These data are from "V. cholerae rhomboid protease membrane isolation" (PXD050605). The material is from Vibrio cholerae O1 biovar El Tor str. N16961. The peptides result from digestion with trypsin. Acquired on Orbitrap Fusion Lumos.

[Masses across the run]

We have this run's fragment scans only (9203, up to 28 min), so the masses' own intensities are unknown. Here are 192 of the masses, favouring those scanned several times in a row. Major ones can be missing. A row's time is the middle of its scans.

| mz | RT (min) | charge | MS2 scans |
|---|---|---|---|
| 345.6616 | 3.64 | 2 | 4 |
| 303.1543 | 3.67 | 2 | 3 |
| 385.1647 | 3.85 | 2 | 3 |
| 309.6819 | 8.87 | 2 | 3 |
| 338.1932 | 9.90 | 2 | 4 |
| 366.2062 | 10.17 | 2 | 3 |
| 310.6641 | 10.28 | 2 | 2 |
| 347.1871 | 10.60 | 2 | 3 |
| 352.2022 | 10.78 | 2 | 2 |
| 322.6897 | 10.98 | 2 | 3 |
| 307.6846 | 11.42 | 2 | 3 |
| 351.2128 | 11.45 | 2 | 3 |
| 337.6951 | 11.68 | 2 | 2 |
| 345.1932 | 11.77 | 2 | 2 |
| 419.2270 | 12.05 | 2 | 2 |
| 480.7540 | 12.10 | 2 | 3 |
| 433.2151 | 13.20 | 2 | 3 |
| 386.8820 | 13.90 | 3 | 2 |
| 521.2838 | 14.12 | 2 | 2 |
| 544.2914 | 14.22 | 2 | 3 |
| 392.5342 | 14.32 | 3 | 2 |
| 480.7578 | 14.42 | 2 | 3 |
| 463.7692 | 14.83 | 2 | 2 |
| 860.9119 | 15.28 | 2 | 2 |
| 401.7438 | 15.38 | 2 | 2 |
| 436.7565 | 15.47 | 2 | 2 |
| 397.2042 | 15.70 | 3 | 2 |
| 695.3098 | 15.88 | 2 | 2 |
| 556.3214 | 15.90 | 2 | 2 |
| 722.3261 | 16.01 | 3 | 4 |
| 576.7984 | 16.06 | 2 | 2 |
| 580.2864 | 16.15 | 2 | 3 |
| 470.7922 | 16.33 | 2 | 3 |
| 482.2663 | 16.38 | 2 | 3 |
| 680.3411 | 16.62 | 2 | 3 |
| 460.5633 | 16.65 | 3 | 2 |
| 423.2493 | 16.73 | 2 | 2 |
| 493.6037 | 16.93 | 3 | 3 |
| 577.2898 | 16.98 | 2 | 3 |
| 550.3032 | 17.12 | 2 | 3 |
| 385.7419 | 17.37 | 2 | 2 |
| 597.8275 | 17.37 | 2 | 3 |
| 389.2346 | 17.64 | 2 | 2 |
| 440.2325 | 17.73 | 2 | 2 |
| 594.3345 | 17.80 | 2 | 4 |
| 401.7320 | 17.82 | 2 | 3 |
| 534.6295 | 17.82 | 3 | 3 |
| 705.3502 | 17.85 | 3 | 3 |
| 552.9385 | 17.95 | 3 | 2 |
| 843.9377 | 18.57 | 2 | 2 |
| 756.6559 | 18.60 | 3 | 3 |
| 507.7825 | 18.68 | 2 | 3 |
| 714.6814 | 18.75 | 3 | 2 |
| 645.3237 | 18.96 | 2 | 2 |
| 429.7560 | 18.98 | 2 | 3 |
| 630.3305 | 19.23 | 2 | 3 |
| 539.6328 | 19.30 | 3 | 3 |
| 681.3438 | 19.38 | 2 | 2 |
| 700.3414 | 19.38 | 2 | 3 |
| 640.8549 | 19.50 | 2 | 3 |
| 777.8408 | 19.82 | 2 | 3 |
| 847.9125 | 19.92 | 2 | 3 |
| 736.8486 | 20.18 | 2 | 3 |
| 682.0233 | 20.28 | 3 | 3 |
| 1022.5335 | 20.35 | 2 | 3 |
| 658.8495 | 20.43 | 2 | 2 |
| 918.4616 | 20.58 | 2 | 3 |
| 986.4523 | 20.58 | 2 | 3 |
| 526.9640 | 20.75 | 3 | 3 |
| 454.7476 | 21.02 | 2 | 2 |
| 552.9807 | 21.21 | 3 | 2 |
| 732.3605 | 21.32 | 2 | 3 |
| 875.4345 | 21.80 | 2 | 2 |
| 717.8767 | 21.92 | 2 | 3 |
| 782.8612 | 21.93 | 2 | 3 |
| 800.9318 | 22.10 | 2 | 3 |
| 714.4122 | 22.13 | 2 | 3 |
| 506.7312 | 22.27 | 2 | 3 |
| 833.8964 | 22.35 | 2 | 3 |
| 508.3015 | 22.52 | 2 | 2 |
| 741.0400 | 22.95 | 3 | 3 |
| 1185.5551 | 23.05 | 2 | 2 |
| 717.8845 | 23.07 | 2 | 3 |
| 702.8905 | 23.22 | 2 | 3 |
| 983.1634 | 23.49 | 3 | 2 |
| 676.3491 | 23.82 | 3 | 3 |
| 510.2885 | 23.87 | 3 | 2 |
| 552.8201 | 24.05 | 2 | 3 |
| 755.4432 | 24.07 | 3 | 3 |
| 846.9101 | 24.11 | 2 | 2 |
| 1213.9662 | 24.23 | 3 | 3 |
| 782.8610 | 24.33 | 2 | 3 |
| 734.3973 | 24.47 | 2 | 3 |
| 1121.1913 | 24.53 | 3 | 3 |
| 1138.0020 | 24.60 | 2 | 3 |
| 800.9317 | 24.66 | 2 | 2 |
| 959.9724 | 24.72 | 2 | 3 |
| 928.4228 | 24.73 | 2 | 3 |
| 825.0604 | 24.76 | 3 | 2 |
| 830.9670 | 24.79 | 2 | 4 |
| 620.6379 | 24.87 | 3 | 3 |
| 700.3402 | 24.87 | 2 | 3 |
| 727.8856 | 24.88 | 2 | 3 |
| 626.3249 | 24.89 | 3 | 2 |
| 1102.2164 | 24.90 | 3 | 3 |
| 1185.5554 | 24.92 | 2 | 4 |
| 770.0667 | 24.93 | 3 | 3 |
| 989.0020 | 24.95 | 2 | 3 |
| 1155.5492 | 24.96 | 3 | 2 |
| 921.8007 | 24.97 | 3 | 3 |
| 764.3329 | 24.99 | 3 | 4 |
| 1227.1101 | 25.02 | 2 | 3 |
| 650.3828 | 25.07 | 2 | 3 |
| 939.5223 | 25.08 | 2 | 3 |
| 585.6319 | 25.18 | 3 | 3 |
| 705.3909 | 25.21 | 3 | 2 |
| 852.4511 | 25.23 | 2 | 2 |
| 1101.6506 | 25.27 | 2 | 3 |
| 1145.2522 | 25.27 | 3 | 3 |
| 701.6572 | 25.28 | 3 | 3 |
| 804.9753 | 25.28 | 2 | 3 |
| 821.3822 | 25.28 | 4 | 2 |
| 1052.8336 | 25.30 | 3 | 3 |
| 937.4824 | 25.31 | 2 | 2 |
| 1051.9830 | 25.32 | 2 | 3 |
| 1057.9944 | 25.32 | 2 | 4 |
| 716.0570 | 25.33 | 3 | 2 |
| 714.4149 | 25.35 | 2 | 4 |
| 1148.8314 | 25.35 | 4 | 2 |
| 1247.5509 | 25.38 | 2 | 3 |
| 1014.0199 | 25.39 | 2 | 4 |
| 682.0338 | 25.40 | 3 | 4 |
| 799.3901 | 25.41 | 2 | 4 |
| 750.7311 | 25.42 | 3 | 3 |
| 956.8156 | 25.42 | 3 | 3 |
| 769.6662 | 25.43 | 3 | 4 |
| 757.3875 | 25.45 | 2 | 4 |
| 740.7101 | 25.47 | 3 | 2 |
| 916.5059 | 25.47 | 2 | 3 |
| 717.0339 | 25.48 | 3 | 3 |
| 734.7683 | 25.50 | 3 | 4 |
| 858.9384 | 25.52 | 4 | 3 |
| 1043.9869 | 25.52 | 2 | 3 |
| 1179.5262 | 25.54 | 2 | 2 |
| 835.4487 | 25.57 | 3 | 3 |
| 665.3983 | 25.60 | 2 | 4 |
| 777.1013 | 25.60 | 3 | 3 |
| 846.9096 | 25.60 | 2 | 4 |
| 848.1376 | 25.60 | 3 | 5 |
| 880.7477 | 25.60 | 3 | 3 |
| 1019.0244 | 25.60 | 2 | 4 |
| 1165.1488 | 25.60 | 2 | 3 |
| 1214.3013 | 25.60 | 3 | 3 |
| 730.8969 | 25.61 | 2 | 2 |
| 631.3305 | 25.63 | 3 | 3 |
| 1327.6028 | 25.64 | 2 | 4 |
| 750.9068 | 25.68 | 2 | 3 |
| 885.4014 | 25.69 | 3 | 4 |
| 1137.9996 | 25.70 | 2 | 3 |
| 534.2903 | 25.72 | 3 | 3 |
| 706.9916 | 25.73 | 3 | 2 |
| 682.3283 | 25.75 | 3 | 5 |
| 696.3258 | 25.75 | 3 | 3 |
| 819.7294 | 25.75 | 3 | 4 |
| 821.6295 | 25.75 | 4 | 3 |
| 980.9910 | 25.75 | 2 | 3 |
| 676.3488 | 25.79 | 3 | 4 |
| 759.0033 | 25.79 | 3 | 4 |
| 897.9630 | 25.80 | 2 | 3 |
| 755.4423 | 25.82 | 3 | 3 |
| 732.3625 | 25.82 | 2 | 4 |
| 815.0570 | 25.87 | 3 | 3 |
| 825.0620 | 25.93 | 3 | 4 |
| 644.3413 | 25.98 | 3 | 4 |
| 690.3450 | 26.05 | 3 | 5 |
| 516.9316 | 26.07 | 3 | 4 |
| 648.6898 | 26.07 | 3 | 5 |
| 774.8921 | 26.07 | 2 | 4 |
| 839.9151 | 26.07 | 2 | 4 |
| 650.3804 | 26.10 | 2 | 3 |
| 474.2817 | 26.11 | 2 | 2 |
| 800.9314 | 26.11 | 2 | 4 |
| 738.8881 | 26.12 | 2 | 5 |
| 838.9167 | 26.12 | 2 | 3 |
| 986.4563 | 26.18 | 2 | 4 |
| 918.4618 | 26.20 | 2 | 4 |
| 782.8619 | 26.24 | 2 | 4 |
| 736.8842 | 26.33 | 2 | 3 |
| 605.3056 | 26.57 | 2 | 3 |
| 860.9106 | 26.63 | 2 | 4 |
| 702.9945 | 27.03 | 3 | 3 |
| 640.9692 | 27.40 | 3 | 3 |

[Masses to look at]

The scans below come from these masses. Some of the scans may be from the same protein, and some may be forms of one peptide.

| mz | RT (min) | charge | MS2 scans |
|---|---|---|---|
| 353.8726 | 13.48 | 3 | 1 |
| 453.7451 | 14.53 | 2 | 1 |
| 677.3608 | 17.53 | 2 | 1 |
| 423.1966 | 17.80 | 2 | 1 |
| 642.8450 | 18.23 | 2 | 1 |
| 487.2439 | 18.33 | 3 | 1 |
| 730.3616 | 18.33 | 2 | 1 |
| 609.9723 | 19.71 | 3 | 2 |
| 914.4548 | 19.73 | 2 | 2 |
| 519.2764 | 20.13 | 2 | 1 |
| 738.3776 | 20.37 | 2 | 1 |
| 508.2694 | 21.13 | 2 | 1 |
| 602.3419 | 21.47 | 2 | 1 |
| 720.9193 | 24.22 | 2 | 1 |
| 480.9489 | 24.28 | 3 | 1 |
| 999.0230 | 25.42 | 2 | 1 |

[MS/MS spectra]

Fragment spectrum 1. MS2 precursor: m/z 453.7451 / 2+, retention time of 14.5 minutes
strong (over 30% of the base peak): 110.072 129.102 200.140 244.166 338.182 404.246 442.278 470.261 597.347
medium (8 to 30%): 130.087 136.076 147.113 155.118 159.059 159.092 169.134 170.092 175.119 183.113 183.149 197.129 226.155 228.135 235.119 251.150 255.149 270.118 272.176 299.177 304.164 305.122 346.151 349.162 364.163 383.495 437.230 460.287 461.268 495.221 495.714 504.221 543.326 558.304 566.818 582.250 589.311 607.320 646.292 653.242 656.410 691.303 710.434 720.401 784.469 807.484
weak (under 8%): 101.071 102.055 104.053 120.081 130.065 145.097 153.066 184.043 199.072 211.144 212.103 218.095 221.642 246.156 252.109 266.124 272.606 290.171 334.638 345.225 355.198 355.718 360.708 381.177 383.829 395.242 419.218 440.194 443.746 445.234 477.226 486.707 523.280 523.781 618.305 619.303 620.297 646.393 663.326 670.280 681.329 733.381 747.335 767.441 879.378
Shortlist: {"WLHPEPK": 0.99}
Protein: Inner membrane protein YedI (VC_A0930, Q9KL19)
Annotation: 102.06 -> Imm-E, 110.07 -> Imm-H, 129.10 -> y1-H2O, 130.09 -> y1-NH3, 147.11 -> y1, 159.09 -> Imm-W, 226.16 -> y2-H2O, 244.17 -> y2, 272.18 -> a2, 304.16 -> y5++, 346.15 -> HPE-H2O internal, 355.20 -> y3-H2O, 360.71 -> y6++, 364.16 -> HPE internal, 419.22 -> b3-H2O, 437.23 -> b3, 445.23 -> precursor-NH3++, 470.26 -> y4, 589.31 -> y5-H2O, 607.32 -> y5, 663.33 -> b5, 720.40 -> y6
Probably mixed in: NLPNHQLTPVAR, charge 3, m/z 453.92; its peaks: 175.12 -> y1, 228.14 -> b2, 246.16 -> y2, 345.23 -> y3, 442.28 -> y4, 543.33 -> y5, 656.41 -> y6, 784.47 -> y7

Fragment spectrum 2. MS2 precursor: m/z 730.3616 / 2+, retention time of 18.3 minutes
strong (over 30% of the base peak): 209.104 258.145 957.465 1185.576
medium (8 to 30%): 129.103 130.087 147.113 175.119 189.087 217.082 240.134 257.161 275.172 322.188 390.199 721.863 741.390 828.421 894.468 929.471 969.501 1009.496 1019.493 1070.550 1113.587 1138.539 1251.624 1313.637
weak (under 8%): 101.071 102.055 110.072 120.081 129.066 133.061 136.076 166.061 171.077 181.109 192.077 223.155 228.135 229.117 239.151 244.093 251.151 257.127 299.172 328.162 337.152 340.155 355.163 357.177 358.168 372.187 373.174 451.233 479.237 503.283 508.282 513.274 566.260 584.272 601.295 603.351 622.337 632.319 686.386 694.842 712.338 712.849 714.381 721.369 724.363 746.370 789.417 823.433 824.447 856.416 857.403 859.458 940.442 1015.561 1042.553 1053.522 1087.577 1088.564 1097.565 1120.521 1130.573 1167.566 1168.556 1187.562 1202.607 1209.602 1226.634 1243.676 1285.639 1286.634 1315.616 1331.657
Shortlist: {"AHLEDAGYVLTDR": 0.99}
Protein: DNA (cytosine-5-)-methyltransferase (VC_A0198, Q9KMW8)
Annotation: 102.06 -> Imm-E, 110.07 -> Imm-H, 136.08 -> Imm-Y, 175.12 -> y1, 181.11 -> a2, 209.10 -> b2, 244.09 -> DAG internal, 322.19 -> b3, 451.23 -> b4, 566.26 -> b5, 603.35 -> y5, 694.84 -> y12++, 823.43 -> y7, 894.47 -> y8, 1009.50 -> y9, 1120.52 -> y10-H2O, 1138.54 -> y10, 1251.62 -> y11
Probably mixed in: SELDRLNELDQK, charge 2, m/z 730.37; its peaks: 147.11 -> y1, 217.08 -> b2, 275.17 -> y2, 390.20 -> y3, 503.28 -> y4, 601.30 -> b5, 714.38 -> b6, 746.37 -> y6, 828.42 -> b7, 859.46 -> y7, 957.47 -> b8, 1015.56 -> y8, 1070.55 -> b9, 1185.58 -> b10, 1313.64 -> b11

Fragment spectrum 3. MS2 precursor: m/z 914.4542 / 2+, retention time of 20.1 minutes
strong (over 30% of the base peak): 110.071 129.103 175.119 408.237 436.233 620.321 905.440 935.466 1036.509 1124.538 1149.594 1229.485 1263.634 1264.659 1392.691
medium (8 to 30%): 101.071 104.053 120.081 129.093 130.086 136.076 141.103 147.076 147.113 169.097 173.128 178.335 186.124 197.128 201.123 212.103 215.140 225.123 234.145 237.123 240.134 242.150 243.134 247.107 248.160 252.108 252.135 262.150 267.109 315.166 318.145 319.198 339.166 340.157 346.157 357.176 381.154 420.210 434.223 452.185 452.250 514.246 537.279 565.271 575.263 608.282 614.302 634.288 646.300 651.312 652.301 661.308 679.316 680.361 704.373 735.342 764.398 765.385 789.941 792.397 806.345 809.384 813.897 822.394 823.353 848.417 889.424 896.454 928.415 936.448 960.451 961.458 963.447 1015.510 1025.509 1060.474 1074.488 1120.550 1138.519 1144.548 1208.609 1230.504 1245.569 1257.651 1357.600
Shortlist: {"ALGGHENLTSIDAC(+57.02)ITR": 0.99}
Protein: PTS system, N-acetylglucosamine-specific IIABC component (VC_0995, Q9KTA8)
Annotation: 110.07 -> Imm-H, 175.12 -> y1, 242.15 -> b3, 252.11 -> GGH internal, 339.17 -> ENL-H2O internal, 357.18 -> ENL internal, 381.15 -> HEN internal, 408.24 -> a5, 436.23 -> b5, 537.28 -> a6, 565.27 -> b6, 620.32 -> y5, 661.31 -> b7-H2O, 679.32 -> b7, 735.34 -> y6, 765.39 -> y13++, 792.40 -> b8, 822.39 -> y15++, 848.42 -> y7, 905.44 -> precursor-H2O++, 935.47 -> y8, 963.45 -> b10-NH3, 1036.51 -> y9, 1149.59 -> y10, 1208.61 -> b12, 1263.63 -> y11, 1392.69 -> y12
Probably mixed in: YTAATSNNPATVAMQTGVAGTAC(+57.02)GKPAQ, charge 3, m/z 913.44; its peaks: 147.08 -> y1, 315.17 -> y3, 823.35 -> b8, 889.42 -> y9, 960.45 -> y10

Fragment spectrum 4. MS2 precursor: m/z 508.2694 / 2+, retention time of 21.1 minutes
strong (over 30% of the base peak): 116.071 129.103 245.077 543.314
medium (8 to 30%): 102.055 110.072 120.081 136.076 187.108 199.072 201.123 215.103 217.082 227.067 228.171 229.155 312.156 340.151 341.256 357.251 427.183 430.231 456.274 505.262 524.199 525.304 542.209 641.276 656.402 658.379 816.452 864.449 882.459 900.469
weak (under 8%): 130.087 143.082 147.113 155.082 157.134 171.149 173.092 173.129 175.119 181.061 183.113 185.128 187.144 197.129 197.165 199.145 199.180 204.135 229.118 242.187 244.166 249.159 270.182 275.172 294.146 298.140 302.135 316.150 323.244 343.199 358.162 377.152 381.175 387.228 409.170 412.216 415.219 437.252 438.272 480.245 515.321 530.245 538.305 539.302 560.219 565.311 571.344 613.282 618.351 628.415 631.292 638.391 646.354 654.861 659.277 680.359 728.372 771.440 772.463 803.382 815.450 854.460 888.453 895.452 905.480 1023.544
Shortlist: {"EDLSDVKLP": 0.99}
Protein: PTS system, N-acetylglucosamine-specific IIABC component (VC_0995, Q9KTA8)
Annotation: 102.06 -> a1, 116.07 -> y1, 217.08 -> a2, 227.07 -> b2-H2O, 229.16 -> y2, 245.08 -> b2, 298.14 -> DLS-H2O internal, 302.14 -> SDV internal, 316.15 -> DLS internal, 340.15 -> b3-H2O, 341.26 -> VKL internal, 343.20 -> DVK internal, 357.25 -> y3, 358.16 -> b3, 415.22 -> LSDV internal, 427.18 -> b4-H2O, 430.23 -> SDVK internal, 542.21 -> b5-H2O, 560.22 -> b5, 571.34 -> y5, 641.28 -> b6-H2O, 658.38 -> y6, 882.46 -> b8-H2O, 900.47 -> b8

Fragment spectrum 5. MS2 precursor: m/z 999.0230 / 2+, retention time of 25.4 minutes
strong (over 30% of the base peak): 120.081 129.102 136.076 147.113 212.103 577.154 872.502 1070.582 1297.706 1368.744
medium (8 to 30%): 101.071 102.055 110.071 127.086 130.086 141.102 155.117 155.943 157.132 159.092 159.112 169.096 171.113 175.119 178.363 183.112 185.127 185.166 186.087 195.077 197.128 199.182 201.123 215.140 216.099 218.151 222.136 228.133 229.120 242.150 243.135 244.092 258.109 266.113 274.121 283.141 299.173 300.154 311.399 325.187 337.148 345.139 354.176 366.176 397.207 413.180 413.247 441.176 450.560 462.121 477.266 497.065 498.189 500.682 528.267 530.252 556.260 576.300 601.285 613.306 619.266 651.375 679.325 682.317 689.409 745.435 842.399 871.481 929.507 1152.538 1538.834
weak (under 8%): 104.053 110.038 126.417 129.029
Shortlist: {"DGSGAAGLAGAVAYFVLSATAK": 0.90}
Protein: PTS system, N-acetylglucosamine-specific IIABC component (VC_0995, Q9KTA8)
Annotation: 120.08 -> Imm-F, 129.10 -> y1-H2O, 130.09 -> y1-NH3, 136.08 -> Imm-Y, 147.11 -> y1, 201.12 -> y2-NH3, 216.10 -> SGA internal, 218.15 -> y2, 228.13 -> GAV internal, 242.15 -> AGL internal, 441.18 -> b6-H2O, 477.27 -> y5, 498.19 -> b7-H2O, 682.32 -> b9-H2O, 689.41 -> y7, 1070.58 -> y10, 1297.71 -> y13, 1368.74 -> y14, 1538.83 -> y16

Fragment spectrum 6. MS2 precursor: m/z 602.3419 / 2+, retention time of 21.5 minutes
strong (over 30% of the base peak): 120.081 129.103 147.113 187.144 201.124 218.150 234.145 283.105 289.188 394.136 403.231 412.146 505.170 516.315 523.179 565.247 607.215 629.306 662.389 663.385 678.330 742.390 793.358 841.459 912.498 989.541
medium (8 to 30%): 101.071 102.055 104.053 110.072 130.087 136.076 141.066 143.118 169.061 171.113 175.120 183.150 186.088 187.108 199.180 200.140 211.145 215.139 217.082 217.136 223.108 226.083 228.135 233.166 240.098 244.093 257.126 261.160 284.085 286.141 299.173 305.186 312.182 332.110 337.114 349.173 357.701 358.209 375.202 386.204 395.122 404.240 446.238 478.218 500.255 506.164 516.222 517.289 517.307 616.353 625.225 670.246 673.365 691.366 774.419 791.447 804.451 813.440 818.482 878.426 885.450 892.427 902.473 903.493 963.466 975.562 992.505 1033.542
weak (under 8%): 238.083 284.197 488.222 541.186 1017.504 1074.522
Shortlist: {"TIGNGVPFLASK": 0.99}
Protein: DNA (cytosine-5-)-methyltransferase (VC_A0198, Q9KMW8)
Annotation: 120.08 -> Imm-F, 129.10 -> y1-H2O, 130.09 -> y1-NH3, 147.11 -> y1, 187.14 -> a2, 215.14 -> b2, 234.15 -> y2, 305.19 -> y3, 358.21 -> a4, 386.20 -> b4, 662.39 -> y6, 818.48 -> y8, 989.54 -> y10
Probably mixed in: SYQHLLVAVDLSEDSK, charge 3, m/z 601.97; its peaks: 349.17 -> y3, 478.22 -> y4, 516.22 -> b4, 565.25 -> y5, 629.31 -> b5, 678.33 -> y6, 742.39 -> b6, 793.36 -> y7, 841.46 -> b7, 892.43 -> y8, 912.50 -> b8, 963.47 -> y9

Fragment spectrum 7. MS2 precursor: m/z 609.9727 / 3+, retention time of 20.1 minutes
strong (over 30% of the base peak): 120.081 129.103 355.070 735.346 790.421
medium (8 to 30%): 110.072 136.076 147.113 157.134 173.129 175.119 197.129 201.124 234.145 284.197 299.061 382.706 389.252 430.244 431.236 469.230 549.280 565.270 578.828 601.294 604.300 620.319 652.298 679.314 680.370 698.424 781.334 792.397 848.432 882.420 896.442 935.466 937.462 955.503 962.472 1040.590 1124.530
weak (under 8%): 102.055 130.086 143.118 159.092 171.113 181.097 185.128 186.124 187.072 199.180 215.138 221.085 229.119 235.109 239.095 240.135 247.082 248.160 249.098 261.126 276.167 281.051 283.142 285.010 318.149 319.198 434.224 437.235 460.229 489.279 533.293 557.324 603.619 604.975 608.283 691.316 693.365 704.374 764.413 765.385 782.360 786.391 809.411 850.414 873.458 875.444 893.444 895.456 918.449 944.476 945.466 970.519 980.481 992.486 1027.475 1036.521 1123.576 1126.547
The same neutral mass as scan 3, at another charge and at about the same time. The peaks in common include that scan's b8, y1, y5, y6, y7, y8, y9 and y13++.
Shortlist: {"ALGGHENLTSIDAC(+57.02)ITR": 0.99}
Protein: PTS system, N-acetylglucosamine-specific IIABC component (VC_0995, Q9KTA8)
Annotation: 102.06 -> Imm-E, 110.07 -> Imm-H, 157.13 -> a2, 175.12 -> y1, 185.13 -> b2, 186.12 -> y3-H2O++, 276.17 -> y2, 283.14 -> b6++, 389.25 -> y3, 549.28 -> y4, 565.27 -> b6, 604.30 -> precursor-NH3+++, 620.32 -> y5, 679.31 -> b7, 735.35 -> y6, 765.39 -> y13++, 792.40 -> b8, 848.43 -> y7, 875.44 -> b9-H2O, 893.44 -> b9, 918.45 -> y8-NH3, 935.47 -> y8, 962.47 -> b10-H2O, 980.48 -> b10, 1036.52 -> y9
Probably mixed in: LGIM(+15.99)PGFGGTVR, charge 2, m/z 610.83; its peaks: 171.11 -> b2, 284.20 -> b3, 431.24 -> b4, 489.28 -> y5, 693.37 -> y7, 790.42 -> y8, 937.46 -> y9

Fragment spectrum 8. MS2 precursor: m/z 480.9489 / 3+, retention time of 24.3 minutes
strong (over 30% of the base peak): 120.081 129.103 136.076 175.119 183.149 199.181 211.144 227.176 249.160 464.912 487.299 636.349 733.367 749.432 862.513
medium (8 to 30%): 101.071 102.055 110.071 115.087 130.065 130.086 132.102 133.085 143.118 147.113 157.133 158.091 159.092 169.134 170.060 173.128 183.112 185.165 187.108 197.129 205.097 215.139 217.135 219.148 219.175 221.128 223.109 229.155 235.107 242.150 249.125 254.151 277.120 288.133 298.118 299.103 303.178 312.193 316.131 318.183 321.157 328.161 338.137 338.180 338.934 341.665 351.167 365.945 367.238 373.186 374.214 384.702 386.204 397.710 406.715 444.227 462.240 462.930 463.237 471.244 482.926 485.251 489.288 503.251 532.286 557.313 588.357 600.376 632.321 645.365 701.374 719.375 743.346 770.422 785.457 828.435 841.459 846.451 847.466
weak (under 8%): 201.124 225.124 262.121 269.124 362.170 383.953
Shortlist: {"APFQIVNAILQAR": 0.98}
Protein: UDP-N-acetylglucosamine--N-acetylmuramyl-(pentapeptide) pyrophosphoryl-undecaprenol N-acetylglucosamine transferase (murG, Q9KPG7)
Annotation: 101.07 -> Imm-Q, 120.08 -> Imm-F, 158.09 -> y1-NH3, 175.12 -> y1, 374.21 -> y3, 444.23 -> b4, 487.30 -> y4, 557.31 -> b5, 600.38 -> y5, 770.42 -> b7, 785.46 -> y7, 841.46 -> b8

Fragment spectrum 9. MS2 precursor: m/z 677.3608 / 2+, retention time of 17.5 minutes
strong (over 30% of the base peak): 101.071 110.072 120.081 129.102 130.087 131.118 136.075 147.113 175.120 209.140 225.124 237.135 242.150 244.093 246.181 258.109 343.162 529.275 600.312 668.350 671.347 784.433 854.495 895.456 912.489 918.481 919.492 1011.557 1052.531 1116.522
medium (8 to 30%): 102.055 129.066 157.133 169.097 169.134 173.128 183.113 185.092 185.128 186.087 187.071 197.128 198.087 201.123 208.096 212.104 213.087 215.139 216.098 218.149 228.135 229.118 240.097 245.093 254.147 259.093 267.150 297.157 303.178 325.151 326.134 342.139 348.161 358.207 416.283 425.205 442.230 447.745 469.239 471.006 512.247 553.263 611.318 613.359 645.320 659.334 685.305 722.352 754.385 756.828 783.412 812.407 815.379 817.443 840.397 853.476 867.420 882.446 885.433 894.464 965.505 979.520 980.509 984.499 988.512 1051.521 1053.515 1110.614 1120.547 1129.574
Shortlist: {"QDVVQLAAPEQR": 0.99}
Protein: UDP-N-acetylglucosamine--N-acetylmuramyl-(pentapeptide) pyrophosphoryl-undecaprenol N-acetylglucosamine transferase (murG, Q9KPG7)
Annotation: 101.07 -> a1, 102.06 -> Imm-E, 175.12 -> y1, 216.10 -> a2, 244.09 -> b2, 303.18 -> y2, 325.15 -> b3-H2O, 326.13 -> b3-NH3, 343.16 -> b3, 425.21 -> b4-NH3, 442.23 -> b4, 447.75 -> y8-H2O++, 512.25 -> y4-NH3, 529.28 -> y4, 553.26 -> b5-NH3, 600.31 -> y5, 668.35 -> precursor-H2O++, 671.35 -> y6, 784.43 -> y7, 895.46 -> y8-NH3, 912.49 -> y8, 1011.56 -> y9

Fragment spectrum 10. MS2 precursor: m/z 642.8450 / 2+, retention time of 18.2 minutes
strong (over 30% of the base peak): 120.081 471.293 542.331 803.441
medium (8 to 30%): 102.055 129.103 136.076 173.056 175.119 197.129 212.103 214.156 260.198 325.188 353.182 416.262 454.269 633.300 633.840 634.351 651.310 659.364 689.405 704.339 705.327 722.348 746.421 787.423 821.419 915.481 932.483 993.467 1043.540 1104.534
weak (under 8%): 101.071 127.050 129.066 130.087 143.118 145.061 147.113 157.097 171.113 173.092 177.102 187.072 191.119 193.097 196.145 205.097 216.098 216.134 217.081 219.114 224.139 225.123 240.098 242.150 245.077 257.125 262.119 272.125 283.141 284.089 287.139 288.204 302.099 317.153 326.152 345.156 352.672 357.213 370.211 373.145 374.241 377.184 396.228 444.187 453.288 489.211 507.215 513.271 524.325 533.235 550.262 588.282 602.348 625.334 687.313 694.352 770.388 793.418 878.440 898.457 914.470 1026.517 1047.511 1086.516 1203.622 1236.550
Shortlist: {"QLQQQGWQIR": 0.99}
Protein: UDP-N-acetylglucosamine--N-acetylmuramyl-(pentapeptide) pyrophosphoryl-undecaprenol N-acetylglucosamine transferase (murG, Q9KPG7)
Annotation: 101.07 -> a1, 175.12 -> y1, 214.16 -> a2, 224.14 -> b2-H2O, 225.12 -> b2-NH3, 242.15 -> b2, 288.20 -> y2, 353.18 -> b3-NH3, 370.21 -> b3, 416.26 -> y3, 602.35 -> y4, 633.84 -> precursor-H2O++, 659.36 -> y5, 787.42 -> y6, 898.46 -> y7-NH3, 915.48 -> y7, 1026.52 -> y8-NH3, 1043.54 -> y8
Probably mixed in: SKGYNTAVGDEGGFAPNLK, charge 3, m/z 642.32; its peaks: 147.11 -> y1, 216.13 -> b2, 260.20 -> y2, 374.24 -> y3, 471.29 -> y4, 542.33 -> y5, 550.26 -> b5, 651.31 -> b6, 722.35 -> b7, 746.42 -> y7, 803.44 -> y8, 821.42 -> b8, 878.44 -> b9, 932.48 -> y9, 993.47 -> b10, 1047.51 -> y10, 1104.53 -> y11, 1236.55 -> b13

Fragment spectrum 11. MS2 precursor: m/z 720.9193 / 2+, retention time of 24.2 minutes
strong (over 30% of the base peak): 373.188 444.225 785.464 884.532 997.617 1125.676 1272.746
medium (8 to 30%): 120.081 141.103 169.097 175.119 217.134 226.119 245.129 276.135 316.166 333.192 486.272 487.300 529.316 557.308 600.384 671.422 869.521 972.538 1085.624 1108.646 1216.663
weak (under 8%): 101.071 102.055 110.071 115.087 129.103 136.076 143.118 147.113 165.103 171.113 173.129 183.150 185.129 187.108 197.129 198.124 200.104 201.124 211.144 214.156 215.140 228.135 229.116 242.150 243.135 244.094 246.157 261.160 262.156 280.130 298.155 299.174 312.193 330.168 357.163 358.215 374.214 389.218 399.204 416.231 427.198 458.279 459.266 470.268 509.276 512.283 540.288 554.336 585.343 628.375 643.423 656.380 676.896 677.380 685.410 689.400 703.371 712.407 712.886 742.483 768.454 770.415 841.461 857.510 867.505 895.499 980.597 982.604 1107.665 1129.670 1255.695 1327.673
The same neutral mass as scan 8, in a different charge state and at about the same time. Recurring here: scan 8's b5, b7, b8, y1, y3, y4, y5 and y7.
Shortlist: {"APFQIVNAILQAR": 0.99}
Protein: UDP-N-acetylglucosamine--N-acetylmuramyl-(pentapeptide) pyrophosphoryl-undecaprenol N-acetylglucosamine transferase (murG, Q9KPG7)
Annotation: 101.07 -> Imm-Q, 120.08 -> Imm-F, 141.10 -> a2, 169.10 -> b2, 175.12 -> y1, 185.13 -> AI internal, 200.10 -> QA internal, 214.16 -> QI-CO internal, 217.13 -> PF-CO internal, 242.15 -> QI internal, 245.13 -> PF internal, 246.16 -> y2, 276.14 -> FQ internal, 298.16 -> b3-H2O, 299.17 -> NAI internal, 316.17 -> b3, 373.19 -> PFQ internal, 374.21 -> y3, 389.22 -> FQI internal, 416.23 -> a4, 427.20 -> b4-NH3, 444.23 -> b4, 470.27 -> y4-NH3, 486.27 -> PFQI internal, 487.30 -> y4, 529.32 -> a5, 540.29 -> b5-NH3, 557.31 -> b5, 585.34 -> PFQIV internal, 600.38 -> y5, 656.38 -> b6, 671.42 -> y6, 676.90 -> y12-NH3++, 712.41 -> precursor-NH3++, 770.42 -> b7, 785.46 -> y7, 841.46 -> b8, 867.51 -> y8-NH3, 884.53 -> y8, 980.60 -> y9-NH3, 997.62 -> y9, 1108.65 -> y10-NH3, 1125.68 -> y10, 1272.75 -> y11

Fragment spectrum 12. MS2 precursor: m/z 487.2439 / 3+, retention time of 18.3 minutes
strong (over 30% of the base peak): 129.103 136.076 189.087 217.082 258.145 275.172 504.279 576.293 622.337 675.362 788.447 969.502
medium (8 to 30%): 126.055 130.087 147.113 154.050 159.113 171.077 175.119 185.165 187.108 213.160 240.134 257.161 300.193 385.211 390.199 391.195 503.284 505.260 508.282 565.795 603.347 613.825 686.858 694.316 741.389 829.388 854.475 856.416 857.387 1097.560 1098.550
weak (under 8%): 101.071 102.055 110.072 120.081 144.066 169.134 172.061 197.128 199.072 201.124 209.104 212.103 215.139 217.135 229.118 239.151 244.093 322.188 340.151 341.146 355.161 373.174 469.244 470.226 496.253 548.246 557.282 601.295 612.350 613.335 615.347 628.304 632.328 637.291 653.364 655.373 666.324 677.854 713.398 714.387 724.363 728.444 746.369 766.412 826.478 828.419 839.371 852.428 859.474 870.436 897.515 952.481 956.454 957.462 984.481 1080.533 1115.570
Same neutral mass as scan 2, at another charge and at about the same time. Shared peaks include that scan's b2, b3, y1 and y5.
Shortlist: {"AHLEDAGYVLTDR": 0.99}
Protein: DNA (cytosine-5-)-methyltransferase (VC_A0198, Q9KMW8)
Annotation: 102.06 -> Imm-E, 110.07 -> Imm-H, 136.08 -> Imm-Y, 175.12 -> y1, 209.10 -> b2, 322.19 -> b3, 391.20 -> y3, 496.25 -> y9-H2O++, 504.28 -> y4, 548.25 -> b5-H2O, 603.35 -> y5, 637.29 -> b6, 666.32 -> a7, 694.32 -> b7, 766.41 -> y6, 829.39 -> a8, 839.37 -> b8-H2O, 857.39 -> b8, 956.45 -> b9
Probably mixed in: SELDRLNELDQK, charge 3, m/z 487.25; its peaks: 147.11 -> y1, 217.08 -> b2, 275.17 -> y2, 390.20 -> y3, 503.28 -> y4, 601.30 -> b5, 632.33 -> y5, 746.37 -> y6, 828.42 -> b7, 957.46 -> b8

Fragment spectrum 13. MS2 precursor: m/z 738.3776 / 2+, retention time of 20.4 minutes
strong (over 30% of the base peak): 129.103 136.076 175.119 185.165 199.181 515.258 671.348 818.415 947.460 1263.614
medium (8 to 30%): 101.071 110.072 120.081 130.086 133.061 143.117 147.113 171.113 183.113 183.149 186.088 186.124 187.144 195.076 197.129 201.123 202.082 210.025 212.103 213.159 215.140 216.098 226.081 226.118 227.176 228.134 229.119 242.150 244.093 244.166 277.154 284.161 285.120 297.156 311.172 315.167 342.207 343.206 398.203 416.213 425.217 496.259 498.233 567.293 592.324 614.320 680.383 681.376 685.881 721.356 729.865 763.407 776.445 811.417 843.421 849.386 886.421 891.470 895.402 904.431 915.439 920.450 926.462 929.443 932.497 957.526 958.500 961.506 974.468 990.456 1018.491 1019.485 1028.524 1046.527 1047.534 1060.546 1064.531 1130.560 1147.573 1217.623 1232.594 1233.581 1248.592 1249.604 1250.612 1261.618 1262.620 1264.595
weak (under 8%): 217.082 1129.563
Shortlist: {"LTNSIEFGVPQDR": 0.99}
Protein: DNA (cytosine-5-)-methyltransferase (VC_A0198, Q9KMW8)
Annotation: 101.07 -> Imm-Q, 120.08 -> Imm-F, 175.12 -> y1, 187.14 -> a2, 197.13 -> b2-H2O, 215.14 -> b2, 297.16 -> NSI-H2O internal, 311.17 -> b3-H2O, 315.17 -> NSI internal, 398.20 -> b4-H2O, 416.21 -> b4, 498.23 -> y4-NH3, 515.26 -> y4, 614.32 -> y5, 671.35 -> y6, 729.87 -> precursor-NH3++, 818.42 -> y7, 929.44 -> y8-H2O, 947.46 -> y8, 961.51 -> b9, 1060.55 -> y9, 1129.56 -> y10-H2O, 1130.56 -> y10-NH3, 1147.57 -> y10, 1261.62 -> y11, 1262.62 -> y11 isotope

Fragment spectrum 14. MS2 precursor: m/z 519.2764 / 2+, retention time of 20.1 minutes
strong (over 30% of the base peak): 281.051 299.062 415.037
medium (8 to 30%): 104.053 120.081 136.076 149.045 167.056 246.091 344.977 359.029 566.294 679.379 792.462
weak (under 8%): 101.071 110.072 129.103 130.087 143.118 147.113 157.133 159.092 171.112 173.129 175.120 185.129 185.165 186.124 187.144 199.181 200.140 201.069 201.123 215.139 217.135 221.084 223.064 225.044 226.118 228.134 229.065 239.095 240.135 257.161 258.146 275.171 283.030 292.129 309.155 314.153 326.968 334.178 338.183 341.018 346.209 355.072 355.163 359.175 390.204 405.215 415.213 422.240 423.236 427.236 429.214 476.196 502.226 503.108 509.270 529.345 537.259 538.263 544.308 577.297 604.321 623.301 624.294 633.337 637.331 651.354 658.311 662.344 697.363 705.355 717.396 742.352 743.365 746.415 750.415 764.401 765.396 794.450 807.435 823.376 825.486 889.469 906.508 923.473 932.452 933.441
Shortlist: {"MNILGYAQK": 0.99}
Protein: PTS system, N-acetylglucosamine-specific IIABC component (VC_0995, Q9KTA8)
Annotation: 101.07 -> Imm-Q, 104.05 -> Imm-M, 129.10 -> y1-H2O, 130.09 -> y1-NH3, 136.08 -> Imm-Y, 147.11 -> y1, 229.07 -> b2-NH3, 246.09 -> b2, 257.16 -> y2-H2O, 258.15 -> y2-NH3, 275.17 -> y2, 292.13 -> GYA internal, 334.18 -> LGY internal, 346.21 -> y3, 359.18 -> b3, 405.22 -> LGYA internal, 509.27 -> y4, 566.29 -> y5, 679.38 -> y6, 792.46 -> y7, 906.51 -> y8

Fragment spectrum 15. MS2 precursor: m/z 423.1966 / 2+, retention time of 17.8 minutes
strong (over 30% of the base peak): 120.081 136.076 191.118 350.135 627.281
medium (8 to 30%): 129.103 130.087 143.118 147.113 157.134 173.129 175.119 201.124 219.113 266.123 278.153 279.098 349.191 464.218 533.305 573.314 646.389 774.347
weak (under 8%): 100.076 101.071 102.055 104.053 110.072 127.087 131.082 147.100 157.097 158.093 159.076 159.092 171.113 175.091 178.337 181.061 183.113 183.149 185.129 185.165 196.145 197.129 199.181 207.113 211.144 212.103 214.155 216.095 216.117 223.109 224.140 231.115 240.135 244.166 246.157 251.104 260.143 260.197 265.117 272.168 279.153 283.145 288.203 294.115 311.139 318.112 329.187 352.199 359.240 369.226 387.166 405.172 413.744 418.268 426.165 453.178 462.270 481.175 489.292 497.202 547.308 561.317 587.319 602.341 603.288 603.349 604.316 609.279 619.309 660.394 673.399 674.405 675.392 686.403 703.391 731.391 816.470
Shortlist: {"AFYDAMK": 0.99}
Protein: DNA (cytosine-5-)-methyltransferase (VC_A0198, Q9KMW8)
Annotation: 104.05 -> Imm-M, 120.08 -> Imm-F, 129.10 -> y1-H2O, 130.09 -> y1-NH3, 136.08 -> Imm-Y, 147.11 -> y1, 191.12 -> a2, 219.11 -> b2, 251.10 -> YD-CO internal, 260.14 -> y2-H2O, 278.15 -> y2, 279.10 -> YD internal, 283.15 -> FY-CO internal, 311.14 -> FY internal, 318.11 -> DAM internal, 349.19 -> y3, 350.14 -> YDA internal, 426.17 -> FYD internal, 464.22 -> y4, 481.18 -> YDAM internal, 497.20 -> b4, 627.28 -> y5, 774.35 -> y6

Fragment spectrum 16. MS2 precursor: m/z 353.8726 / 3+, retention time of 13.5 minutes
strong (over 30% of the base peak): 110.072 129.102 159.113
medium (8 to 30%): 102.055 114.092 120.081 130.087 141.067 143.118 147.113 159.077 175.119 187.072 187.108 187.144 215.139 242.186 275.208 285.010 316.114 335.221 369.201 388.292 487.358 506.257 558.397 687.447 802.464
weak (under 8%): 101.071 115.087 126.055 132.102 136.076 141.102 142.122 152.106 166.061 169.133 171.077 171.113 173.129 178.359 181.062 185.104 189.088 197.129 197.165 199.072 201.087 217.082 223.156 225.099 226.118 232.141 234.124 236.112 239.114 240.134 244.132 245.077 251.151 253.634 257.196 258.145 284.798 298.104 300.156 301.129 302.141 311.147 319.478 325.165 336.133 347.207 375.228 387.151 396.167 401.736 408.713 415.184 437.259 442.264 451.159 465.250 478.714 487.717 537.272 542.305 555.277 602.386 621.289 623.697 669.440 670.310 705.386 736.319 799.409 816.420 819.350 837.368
Shortlist: {"SVADEAVLKK": 0.99}
Protein: PTS system, N-acetylglucosamine-specific IIABC component (VC_0995, Q9KTA8)
Annotation: 102.06 -> Imm-E, 129.10 -> y1-H2O, 130.09 -> y1-NH3, 147.11 -> y1, 159.11 -> a2, 187.11 -> b2, 240.13 -> b3-H2O, 257.20 -> y2-H2O, 258.15 -> b3, 275.21 -> y2, 298.10 -> ADE-H2O internal, 300.16 -> EAV internal, 316.11 -> ADE internal, 335.22 -> y6-H2O++, 387.15 -> ADEA internal, 388.29 -> y3, 401.74 -> y7++, 415.18 -> VADE internal, 437.26 -> y8++, 487.36 -> y4, 558.40 -> y5, 687.45 -> y6, 802.46 -> y7

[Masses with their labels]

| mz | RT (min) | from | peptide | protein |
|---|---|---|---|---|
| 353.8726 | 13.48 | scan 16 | SVADEAVLKK | PTS system, N-acetylglucosamine-specific IIABC component (Q9KTA8) |
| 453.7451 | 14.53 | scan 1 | WLHPEPK | Inner membrane protein YedI (Q9KL19) |
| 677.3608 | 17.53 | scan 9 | QDVVQLAAPEQR | murG |
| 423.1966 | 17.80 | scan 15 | AFYDAMK | DNA (cytosine-5-)-methyltransferase (Q9KMW8) |
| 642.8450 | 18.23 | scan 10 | QLQQQGWQIR | murG |
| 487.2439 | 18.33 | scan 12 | AHLEDAGYVLTDR | DNA (cytosine-5-)-methyltransferase (Q9KMW8) |
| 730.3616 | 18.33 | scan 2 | AHLEDAGYVLTDR | DNA (cytosine-5-)-methyltransferase (Q9KMW8) |
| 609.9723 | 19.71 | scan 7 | ALGGHENLTSIDAC(+57.02)ITR | PTS system, N-acetylglucosamine-specific IIABC component (Q9KTA8) |
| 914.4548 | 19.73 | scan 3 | ALGGHENLTSIDAC(+57.02)ITR | PTS system, N-acetylglucosamine-specific IIABC component (Q9KTA8) |
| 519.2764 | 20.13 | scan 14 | MNILGYAQK | PTS system, N-acetylglucosamine-specific IIABC component (Q9KTA8) |
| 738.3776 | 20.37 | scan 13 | LTNSIEFGVPQDR | DNA (cytosine-5-)-methyltransferase (Q9KMW8) |
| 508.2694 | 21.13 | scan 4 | EDLSDVKLP | PTS system, N-acetylglucosamine-specific IIABC component (Q9KTA8) |
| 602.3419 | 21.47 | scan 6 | TIGNGVPFLASK | DNA (cytosine-5-)-methyltransferase (Q9KMW8) |
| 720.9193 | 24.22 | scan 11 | APFQIVNAILQAR | murG |
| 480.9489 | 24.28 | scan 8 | APFQIVNAILQAR | murG |
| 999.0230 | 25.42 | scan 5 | DGSGAAGLAGAVAYFVLSATAK | PTS system, N-acetylglucosamine-specific IIABC component (Q9KTA8) |

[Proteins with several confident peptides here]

- Scans 2, 6, 12, 13 and 15: 4 peptides of DNA (cytosine-5-)-methyltransferase (VC_A0198, Q9KMW8). These scans cover residues 159-191 and 359-370 of its 383 residues.
- Scans 3, 4, 5, 7, 14 and 16: 5 peptides of PTS system, N-acetylglucosamine-specific IIABC component (VC_0995, Q9KTA8). These scans cover residues 1-9, 67-88, 445-461, 470-479 and 515-523 of its 523 residues.
- Scans 8, 9, 10 and 11: 3 peptides of UDP-N-acetylglucosamine--N-acetylmuramyl-(pentapeptide) pyrophosphoryl-undecaprenol N-acetylglucosamine transferase (murG, Q9KPG7). These scans cover residues 28-37, 76-88 and 164-175 of its 354 residues.